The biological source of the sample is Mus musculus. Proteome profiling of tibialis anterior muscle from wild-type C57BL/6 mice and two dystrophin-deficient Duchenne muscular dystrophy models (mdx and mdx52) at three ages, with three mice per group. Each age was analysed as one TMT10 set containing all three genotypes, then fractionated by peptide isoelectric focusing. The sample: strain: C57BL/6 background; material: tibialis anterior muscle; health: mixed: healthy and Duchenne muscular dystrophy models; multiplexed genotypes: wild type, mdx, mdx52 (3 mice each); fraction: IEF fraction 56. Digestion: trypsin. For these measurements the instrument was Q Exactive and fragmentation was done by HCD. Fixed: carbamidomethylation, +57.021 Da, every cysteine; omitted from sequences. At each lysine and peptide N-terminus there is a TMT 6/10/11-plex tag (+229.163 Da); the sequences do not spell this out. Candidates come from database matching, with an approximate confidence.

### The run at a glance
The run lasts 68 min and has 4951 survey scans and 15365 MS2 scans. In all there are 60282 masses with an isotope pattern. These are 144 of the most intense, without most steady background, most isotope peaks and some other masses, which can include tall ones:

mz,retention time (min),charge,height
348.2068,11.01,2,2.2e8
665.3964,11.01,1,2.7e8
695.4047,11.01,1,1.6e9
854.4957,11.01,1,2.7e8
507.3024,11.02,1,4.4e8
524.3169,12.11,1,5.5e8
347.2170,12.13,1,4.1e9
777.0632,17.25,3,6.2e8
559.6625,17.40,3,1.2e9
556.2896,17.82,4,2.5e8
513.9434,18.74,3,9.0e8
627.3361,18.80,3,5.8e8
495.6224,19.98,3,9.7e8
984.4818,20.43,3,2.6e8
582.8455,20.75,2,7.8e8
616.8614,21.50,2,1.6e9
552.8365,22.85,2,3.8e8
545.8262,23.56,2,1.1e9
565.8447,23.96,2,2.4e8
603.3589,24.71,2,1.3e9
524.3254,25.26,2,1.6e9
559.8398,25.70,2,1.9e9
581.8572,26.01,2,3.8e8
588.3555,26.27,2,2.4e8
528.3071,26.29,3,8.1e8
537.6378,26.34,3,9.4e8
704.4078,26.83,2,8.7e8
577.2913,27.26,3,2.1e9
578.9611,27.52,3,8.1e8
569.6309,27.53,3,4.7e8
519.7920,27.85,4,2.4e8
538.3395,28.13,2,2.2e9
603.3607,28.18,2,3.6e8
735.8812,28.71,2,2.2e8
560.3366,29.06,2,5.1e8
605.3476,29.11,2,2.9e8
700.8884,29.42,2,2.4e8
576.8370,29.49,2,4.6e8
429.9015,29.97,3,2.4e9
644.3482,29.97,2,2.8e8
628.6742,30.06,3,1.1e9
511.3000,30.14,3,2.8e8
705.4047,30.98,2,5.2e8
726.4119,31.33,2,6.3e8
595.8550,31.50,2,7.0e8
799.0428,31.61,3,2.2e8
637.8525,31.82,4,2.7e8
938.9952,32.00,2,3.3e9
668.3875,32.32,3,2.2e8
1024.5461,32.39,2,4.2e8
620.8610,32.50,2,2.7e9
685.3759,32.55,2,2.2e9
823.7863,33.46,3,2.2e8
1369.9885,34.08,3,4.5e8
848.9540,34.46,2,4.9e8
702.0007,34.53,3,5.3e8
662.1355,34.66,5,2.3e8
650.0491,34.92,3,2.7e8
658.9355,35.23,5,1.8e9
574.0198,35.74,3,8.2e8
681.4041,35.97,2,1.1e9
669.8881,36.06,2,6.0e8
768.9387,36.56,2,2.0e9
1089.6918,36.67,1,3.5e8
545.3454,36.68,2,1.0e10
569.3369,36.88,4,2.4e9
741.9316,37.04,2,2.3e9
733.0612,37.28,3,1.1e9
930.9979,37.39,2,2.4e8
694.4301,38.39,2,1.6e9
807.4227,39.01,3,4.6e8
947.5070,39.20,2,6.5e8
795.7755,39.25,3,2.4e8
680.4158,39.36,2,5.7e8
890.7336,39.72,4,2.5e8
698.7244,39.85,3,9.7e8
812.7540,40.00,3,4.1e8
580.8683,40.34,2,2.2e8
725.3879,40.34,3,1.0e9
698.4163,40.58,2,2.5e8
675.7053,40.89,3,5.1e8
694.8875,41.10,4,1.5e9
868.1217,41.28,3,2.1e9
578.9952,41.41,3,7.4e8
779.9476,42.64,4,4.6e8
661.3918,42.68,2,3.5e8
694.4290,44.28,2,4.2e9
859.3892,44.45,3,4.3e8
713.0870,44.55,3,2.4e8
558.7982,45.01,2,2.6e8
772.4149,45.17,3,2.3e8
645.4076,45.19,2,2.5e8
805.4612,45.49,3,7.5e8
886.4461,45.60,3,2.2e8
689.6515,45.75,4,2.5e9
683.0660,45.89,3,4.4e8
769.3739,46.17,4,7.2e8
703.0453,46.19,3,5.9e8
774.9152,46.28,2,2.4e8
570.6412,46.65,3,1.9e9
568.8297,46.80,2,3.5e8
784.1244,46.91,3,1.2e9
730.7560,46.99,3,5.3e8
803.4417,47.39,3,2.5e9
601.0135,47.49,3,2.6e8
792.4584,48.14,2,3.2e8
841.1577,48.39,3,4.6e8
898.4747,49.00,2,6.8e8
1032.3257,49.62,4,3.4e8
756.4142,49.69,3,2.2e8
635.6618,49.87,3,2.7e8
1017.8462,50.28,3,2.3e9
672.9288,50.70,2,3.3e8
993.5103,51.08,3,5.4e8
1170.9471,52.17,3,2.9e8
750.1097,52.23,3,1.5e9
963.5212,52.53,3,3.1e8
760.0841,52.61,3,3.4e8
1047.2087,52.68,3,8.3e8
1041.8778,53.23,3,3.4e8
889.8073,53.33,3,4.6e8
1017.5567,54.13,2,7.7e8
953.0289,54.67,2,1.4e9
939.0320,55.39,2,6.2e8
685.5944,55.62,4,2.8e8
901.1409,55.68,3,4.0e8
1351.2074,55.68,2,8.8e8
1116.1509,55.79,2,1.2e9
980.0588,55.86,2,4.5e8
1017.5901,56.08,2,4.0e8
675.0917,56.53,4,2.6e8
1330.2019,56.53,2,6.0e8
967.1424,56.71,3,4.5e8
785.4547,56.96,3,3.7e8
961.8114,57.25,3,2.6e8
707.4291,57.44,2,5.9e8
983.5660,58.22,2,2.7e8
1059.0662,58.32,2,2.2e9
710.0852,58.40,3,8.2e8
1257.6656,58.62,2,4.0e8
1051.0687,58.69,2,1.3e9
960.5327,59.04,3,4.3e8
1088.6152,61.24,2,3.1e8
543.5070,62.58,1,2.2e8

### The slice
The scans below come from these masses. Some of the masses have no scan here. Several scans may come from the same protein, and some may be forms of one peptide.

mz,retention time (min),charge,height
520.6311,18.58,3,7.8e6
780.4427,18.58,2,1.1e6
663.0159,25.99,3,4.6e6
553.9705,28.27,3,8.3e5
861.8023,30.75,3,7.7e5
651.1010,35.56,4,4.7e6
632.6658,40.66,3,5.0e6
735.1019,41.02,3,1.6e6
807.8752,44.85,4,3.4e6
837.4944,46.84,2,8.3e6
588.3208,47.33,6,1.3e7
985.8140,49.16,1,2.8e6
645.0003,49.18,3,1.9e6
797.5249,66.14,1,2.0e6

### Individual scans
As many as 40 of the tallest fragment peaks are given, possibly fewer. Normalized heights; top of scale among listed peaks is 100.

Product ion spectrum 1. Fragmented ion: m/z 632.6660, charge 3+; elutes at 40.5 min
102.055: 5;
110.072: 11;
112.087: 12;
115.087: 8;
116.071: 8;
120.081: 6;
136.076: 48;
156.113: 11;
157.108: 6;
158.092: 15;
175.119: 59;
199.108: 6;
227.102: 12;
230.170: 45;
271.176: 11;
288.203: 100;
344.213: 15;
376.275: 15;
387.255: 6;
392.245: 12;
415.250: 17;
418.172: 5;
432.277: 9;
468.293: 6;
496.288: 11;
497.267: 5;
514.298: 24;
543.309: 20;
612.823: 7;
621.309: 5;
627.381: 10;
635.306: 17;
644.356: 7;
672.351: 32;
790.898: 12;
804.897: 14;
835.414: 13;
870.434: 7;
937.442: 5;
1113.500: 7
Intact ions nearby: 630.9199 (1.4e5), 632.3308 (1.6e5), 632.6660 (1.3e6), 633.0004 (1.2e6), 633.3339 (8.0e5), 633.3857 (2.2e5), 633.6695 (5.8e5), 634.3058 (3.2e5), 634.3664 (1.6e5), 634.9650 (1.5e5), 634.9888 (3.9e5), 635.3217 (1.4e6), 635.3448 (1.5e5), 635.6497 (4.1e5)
Candidate: NAQEYYDRIPELR (0.99)
Peak assignments: immonium E 102.055, immonium R-NH3 112.087, immonium Y 136.076, y1-H2O 157.108, y1-NH3 158.092, y1 175.119, internal-PE-CO 199.108, internal-PE 227.102, intact tag 230.170, y2-NH3 271.176, y2 288.203, b1 344.213, a2 387.255, y6 2+ 392.245, b2 415.250, y4-H2O 496.288, y4-NH3 497.267, y4 514.298, b3 543.309, y9 2+ 612.823, y5 627.381, b8 2+ 635.306, a4 644.356, b4 672.351, b11 2+ 804.897, b5 835.414, b7 1113.500

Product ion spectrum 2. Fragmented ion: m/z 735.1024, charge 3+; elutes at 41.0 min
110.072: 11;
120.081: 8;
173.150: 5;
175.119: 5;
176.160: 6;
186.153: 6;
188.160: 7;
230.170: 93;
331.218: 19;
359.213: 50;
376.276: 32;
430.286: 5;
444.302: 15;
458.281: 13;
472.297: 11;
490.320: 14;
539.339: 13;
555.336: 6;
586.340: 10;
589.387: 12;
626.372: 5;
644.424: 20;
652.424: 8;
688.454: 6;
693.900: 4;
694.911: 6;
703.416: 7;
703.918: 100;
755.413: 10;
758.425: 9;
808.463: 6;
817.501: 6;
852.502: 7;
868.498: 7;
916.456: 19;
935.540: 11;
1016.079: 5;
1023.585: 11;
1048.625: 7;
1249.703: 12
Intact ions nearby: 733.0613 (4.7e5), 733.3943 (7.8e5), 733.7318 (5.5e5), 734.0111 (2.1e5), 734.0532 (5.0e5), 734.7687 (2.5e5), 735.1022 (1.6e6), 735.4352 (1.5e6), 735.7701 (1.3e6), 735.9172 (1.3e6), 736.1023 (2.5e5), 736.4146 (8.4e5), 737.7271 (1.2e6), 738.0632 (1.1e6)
Candidate: EVQTNDLKEVVNK (0.99)
Peak assignments: intact tag 230.170, a1 331.218, b1 359.213, y1 376.276, a2 430.286, b2 458.281, y2 490.320, b3 586.340, y3 589.387, y7 2+ 644.424, y4 688.454, b8 2+ 693.900, b9 2+ 758.425, y5 817.501, b6 916.456

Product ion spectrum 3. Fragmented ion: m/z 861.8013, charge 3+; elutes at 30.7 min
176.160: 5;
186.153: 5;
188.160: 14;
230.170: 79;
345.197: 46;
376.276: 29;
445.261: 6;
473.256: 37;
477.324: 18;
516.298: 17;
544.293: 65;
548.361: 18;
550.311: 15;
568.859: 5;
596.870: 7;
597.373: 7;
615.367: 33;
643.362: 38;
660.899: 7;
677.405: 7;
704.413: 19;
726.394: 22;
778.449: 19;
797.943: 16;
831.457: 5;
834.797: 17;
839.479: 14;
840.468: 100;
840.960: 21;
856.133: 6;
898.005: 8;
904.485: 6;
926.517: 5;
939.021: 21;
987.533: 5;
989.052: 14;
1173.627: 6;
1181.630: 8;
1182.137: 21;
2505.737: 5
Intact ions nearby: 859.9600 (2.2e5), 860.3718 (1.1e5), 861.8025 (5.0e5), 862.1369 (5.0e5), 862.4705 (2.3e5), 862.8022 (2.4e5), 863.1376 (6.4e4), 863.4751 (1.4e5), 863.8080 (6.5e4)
Candidate: DQAVM(ox)ISGESGAGKTEATK (0.99)
Peak assignments: intact tag 230.170, b1 345.197, y1 376.276, a2 445.261, b2 473.256, y2 477.324, a3 516.298, b3 544.293, y3 548.361, y7 2+ 596.870, y7 2+ M+1 597.373, a4 615.367, b4 643.362, y9 2+ 660.899, y4 677.405, y10 2+ 704.413, b5-CH4SO 726.394, y5 778.449, b6-CH4SO 839.479, p-CH4SO 3+ 840.468, y13 2+ 840.960, p-NH3 3+ 856.133, b7-CH4SO 926.517

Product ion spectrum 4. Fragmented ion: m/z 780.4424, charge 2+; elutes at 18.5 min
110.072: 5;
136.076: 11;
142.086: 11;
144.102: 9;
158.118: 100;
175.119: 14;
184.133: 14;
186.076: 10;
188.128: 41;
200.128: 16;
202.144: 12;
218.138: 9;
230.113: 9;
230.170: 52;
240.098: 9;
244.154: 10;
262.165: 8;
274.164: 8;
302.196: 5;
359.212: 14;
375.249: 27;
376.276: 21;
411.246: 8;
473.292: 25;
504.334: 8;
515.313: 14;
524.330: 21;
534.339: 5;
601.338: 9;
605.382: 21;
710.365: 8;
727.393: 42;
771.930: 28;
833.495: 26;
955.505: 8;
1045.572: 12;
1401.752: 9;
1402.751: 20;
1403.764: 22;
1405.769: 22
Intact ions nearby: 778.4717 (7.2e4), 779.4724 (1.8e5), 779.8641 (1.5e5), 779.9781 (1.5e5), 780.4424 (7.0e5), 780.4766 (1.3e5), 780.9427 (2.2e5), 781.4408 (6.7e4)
Candidate: ERPDVETQK (0.99)
Peak assignments: intact tag 230.170, b1 359.212, y1 376.276, y2 504.334, b2 515.313, y8 2+ 601.338, y3 605.382, b4-NH3 710.365, b4 727.393, p-NH3 2+ 771.930, y5 833.495, b6 955.505, y7 1045.572

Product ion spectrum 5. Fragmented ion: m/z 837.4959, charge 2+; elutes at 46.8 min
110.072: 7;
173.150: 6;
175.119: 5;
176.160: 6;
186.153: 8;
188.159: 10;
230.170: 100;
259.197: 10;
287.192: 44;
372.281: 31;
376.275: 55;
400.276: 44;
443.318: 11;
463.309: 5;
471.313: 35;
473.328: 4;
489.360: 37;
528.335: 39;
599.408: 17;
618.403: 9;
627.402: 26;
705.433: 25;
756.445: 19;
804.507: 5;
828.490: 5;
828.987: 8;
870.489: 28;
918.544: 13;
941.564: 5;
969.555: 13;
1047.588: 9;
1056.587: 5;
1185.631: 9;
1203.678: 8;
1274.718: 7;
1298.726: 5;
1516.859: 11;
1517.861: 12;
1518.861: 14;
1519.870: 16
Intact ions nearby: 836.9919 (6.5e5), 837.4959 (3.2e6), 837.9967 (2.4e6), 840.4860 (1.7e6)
Candidate: GLAGVENVSELK (0.99)
Peak assignments: intact tag 230.170, a1 259.197, b1 287.192, a2 372.281, y1 376.275, b2 400.276, a3 443.318, b3 471.313, y2 489.360, b4 528.335, a5 599.408, y3 618.403, b5 627.402, y4 705.433, b6 756.445, y5 804.507, p-H2O 2+ 828.490, p-NH3 2+ 828.987, b7 870.489, y6 918.544, a8 941.564, b8 969.555, y7 1047.588, b9 1056.587, b10 1185.631, y9 1203.678, y10 1274.718, b11 1298.726

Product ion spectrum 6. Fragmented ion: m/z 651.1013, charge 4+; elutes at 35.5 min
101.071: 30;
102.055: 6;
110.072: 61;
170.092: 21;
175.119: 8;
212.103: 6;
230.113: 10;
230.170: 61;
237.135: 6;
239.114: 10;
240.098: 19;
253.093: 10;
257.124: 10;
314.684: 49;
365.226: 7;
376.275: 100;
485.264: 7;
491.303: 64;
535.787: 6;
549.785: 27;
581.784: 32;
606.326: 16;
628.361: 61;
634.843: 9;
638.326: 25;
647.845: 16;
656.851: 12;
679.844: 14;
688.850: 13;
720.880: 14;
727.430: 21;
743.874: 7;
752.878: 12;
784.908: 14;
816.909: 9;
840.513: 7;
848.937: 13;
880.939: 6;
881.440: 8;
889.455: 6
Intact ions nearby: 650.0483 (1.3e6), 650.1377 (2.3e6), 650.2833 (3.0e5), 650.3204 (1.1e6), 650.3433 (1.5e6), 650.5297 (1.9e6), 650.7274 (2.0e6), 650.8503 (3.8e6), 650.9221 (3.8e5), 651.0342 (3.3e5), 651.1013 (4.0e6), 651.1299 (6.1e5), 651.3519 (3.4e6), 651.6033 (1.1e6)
Candidate: LREEM(ox)EEITQQQLVHDK isolated at M+1 (0.99)
Peak assignments: immonium Q 101.071, immonium E 102.055, immonium H 110.072, internal-TQ-H2O 212.103, internal-TQ 230.113, intact tag 230.170, internal-VH 237.135, internal-HD 253.093, internal-QQ 257.124, y3 2+ 314.684, y1 376.275, y2 491.303, b7 2+ 581.784, y3 628.361, b8 2+ 638.326, b9-H2O 2+ 679.844, b9 2+ 688.850, y4 727.430, b10-H2O 2+ 743.874, b10 2+ 752.878, b11 2+ 816.909, y5 840.513, b12 2+ 880.939, b12 2+ M+1 881.440

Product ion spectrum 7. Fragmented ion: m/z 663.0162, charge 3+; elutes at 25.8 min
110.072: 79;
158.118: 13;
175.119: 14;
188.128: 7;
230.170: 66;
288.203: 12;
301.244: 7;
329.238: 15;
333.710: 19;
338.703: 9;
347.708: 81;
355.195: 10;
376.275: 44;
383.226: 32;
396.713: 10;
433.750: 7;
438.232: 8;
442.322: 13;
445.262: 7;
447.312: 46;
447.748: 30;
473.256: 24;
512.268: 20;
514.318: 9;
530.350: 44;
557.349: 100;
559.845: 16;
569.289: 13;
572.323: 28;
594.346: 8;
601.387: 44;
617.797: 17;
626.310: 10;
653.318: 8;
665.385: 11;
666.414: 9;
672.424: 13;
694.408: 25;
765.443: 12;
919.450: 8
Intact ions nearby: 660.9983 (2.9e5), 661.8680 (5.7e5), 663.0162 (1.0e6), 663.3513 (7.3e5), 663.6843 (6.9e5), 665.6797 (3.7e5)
Candidate: VLDHAEENNAAM(ox)AK (0.99)
Peak assignments: immonium H 110.072, intact tag 230.170, a1 301.244, b1 329.238, b4-H2O 2+ 338.703, b4 2+ 347.708, y1 376.275, b5 2+ 383.226, b2 442.322, y2 447.312, b6 2+ 447.748, b7 2+ 512.268, y3-CH4SO 530.350, b3 557.349, b8 2+ 569.289, y3 594.346, y4-CH4SO 601.387, b9-NH3 2+ 617.797, b9 2+ 626.310, b10-NH3 2+ 653.318, y4 665.385, a4 666.414, y5-CH4SO 672.424, b4 694.408, b5 765.443

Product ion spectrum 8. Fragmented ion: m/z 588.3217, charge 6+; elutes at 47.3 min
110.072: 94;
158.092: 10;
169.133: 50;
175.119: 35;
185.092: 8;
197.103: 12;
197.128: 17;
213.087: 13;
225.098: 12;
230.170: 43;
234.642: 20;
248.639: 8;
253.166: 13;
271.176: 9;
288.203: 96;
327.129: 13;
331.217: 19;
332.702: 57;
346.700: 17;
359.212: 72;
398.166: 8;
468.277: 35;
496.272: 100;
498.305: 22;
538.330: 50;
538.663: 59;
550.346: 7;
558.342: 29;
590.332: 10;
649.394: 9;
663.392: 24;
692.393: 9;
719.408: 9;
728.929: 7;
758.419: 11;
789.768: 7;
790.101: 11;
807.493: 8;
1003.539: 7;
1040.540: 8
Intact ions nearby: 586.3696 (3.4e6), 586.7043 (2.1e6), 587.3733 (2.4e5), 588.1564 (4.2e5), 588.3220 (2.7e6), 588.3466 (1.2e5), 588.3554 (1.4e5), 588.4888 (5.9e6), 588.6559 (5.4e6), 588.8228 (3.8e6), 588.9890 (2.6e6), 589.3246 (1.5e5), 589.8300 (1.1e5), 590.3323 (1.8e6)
Candidate: EHPVIESHPDNALEDLRLDKPFPELR (0.90)
Peak assignments: immonium H 110.072, y1-NH3 158.092, internal-PV-CO 169.133, y1 175.119, internal-PD-CO 185.092, internal-SH-CO 197.103, internal-PV 197.128, internal-PD 213.087, internal-SH 225.098, intact tag 230.170, b2 2+ 248.639, y2-NH3 271.176, y2 288.203, internal-PDN 327.129, a1 331.217, b4 2+ 346.700, b1 359.212, internal-PDNA 398.166, a2 468.277, b2 496.272, internal-DLRL 498.305, y11 3+ 538.330, y11 3+ M+1 538.663, y7 2+ 558.342, y9-H2O 2+ 663.392, b4 692.393, y6 758.419, y18 3+ 789.768, y18 3+ M+1 790.101, b7-H2O 1003.539

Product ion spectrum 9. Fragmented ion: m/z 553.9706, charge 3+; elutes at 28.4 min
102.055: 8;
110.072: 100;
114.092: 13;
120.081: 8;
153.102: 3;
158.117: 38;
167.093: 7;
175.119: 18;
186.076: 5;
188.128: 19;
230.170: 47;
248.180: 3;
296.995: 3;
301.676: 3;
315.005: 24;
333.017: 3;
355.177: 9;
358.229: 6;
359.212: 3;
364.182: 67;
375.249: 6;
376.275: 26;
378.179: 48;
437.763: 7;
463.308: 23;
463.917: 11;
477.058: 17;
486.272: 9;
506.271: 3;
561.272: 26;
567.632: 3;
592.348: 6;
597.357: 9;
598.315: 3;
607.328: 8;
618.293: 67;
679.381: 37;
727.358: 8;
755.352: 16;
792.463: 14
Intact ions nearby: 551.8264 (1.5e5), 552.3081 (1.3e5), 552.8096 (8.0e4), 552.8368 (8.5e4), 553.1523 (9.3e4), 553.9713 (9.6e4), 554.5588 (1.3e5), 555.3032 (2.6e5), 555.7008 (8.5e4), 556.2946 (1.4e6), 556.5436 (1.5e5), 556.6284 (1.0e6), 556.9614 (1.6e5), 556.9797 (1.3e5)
Candidate: ESN(deam)GHLISESK (0.98)
Peak assignments: immonium E 102.055, immonium H 110.072, intact tag 230.170, b1 359.212, y1 376.275, b5 2+ 378.179, y2 463.308, b3 561.272, y3 592.348, b4 618.293, y4 679.381, a5 727.358, b5 755.352, y5 792.463

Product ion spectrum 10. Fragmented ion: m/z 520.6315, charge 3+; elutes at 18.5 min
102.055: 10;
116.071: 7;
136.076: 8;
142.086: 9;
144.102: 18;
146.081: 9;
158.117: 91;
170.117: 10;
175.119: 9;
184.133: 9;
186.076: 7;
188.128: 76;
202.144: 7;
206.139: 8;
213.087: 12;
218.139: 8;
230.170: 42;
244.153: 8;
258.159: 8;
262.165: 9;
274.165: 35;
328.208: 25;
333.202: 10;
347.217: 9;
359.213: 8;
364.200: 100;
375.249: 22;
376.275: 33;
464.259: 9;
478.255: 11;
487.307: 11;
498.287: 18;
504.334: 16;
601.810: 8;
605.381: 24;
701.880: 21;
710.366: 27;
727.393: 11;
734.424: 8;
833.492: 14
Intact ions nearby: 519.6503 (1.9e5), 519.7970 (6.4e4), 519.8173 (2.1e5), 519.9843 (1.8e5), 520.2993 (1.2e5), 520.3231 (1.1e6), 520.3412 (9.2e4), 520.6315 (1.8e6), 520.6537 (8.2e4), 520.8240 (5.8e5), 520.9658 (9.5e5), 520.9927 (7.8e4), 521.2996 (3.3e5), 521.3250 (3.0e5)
Same neutral mass as scan 4, in a different charge state and at about the same time. Recurring here: that scan's b1, b4, y1, y2, y3 and y5.
Candidate: ERPDVETQK (0.99)
Peak assignments: immonium E 102.055, intact tag 230.170, b2 2+ 258.159, b1 359.213, b4 2+ 364.200, y1 376.275, b6 2+ 478.255, y2-NH3 487.307, b2-NH3 498.287, y2 504.334, y3 605.381, b4-NH3 710.366, b4 727.393, y4 734.424, y5 833.492

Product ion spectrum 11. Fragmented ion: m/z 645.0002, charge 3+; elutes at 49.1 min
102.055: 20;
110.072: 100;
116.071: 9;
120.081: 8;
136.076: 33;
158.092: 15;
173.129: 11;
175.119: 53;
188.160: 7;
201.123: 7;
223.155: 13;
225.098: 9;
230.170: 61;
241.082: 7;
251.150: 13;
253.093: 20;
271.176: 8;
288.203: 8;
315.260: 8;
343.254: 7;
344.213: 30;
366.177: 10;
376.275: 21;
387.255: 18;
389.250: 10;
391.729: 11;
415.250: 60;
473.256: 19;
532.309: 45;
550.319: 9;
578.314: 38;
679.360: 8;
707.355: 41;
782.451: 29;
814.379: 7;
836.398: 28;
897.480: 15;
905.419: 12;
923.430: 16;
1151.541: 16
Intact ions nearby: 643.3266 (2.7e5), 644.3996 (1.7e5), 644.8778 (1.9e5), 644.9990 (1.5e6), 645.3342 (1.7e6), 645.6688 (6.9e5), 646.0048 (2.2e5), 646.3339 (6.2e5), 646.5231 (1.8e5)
Candidate: NAYEESLDHLE(me)TLR (0.90)
Peak assignments: immonium E 102.055, immonium H 110.072, immonium Y 136.076, y1-NH3 158.092, internal-SL-CO 173.129, y1 175.119, internal-SL 201.123, internal-HL-CO 223.155, internal-DH-CO 225.098, intact tag 230.170, internal-HL 251.150, internal-DH 253.093, y2-NH3 271.176, y2 288.203, b1 344.213, internal-LDH 366.177, a2 387.255, y3 389.250, y6 2+ 391.729, b2 415.250, y4 532.309, a3 550.319, b3 578.314, a4 679.360, b4 707.355, y6 782.451, b5 836.398, y7 897.480, b6-H2O 905.419, b6 923.430, b8 1151.541

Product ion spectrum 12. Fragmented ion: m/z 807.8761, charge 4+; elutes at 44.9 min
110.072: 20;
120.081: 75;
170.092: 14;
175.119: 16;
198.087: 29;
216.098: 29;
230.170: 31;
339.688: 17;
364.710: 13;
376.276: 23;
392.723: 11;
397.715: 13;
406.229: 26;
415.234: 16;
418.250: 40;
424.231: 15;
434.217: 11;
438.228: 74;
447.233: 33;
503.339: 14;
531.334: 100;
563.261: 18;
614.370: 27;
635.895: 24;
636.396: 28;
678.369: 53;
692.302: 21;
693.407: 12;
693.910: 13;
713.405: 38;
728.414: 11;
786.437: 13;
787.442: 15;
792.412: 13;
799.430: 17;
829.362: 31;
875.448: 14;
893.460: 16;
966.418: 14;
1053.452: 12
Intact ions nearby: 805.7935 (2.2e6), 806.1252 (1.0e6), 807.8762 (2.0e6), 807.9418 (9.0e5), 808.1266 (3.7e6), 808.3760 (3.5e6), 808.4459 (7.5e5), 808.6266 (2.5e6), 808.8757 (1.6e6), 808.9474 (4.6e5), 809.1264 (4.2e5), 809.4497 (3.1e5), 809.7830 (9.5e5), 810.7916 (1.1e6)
Candidate: STLM(ox)NTLFNTTFETEEASHHEECVR (0.99)
Peak assignments: immonium H 110.072, immonium F 120.081, y1 175.119, internal-NT-H2O 198.087, internal-NT 216.098, intact tag 230.170, b2 418.250, y3 434.217, a3 503.339, b3 531.334, y4 563.261, b4-CH4SO 614.370, b4 678.369, y5 692.302, b5-CH4SO 728.414, b5 792.412, y6 829.362, b6-H2O 875.448, b6 893.460, y7 966.418, y8 1053.452

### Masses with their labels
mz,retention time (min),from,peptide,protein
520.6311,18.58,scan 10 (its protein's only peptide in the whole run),ERPDVETQK,Usp4 (rests on one peptide)
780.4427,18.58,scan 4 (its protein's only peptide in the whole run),ERPDVETQK,Usp4 (rests on one peptide)
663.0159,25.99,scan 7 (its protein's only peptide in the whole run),VLDHAEENNAAM(ox)AK,Uprt (rests on one peptide)
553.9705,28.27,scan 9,ESN(deam)GHLISESK,Stbd1
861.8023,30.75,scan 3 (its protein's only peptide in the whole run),DQAVM(ox)ISGESGAGKTEATK,Myo1c (rests on one peptide)
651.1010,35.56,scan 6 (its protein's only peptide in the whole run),LREEM(ox)EEITQQQLVHDK isolated at M+1,Mtor (rests on one peptide)
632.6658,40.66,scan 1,NAQEYYDRIPELR,Pygm
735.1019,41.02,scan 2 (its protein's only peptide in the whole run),EVQTNDLKEVVNK,Rps3a (rests on one peptide)
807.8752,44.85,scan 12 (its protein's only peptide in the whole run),STLM(ox)NTLFNTTFETEEASHHEECVR,Septin8 (rests on one peptide)
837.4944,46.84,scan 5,GLAGVENVSELK,Pygm
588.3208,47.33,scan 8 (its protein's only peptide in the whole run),EHPVIESHPDNALEDLRLDKPFPELR,Nae1 (rests on one peptide)
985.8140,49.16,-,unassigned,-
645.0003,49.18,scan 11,NAYEESLDHLE(me)TLR,Myh8
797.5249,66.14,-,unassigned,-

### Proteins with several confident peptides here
- Scans 1 and 5: 2 peptides of Glycogen phosphorylase, muscle form (Pygm, Q9WUB3). These scans cover residues 18-29 and 728-740 of its 842 residues.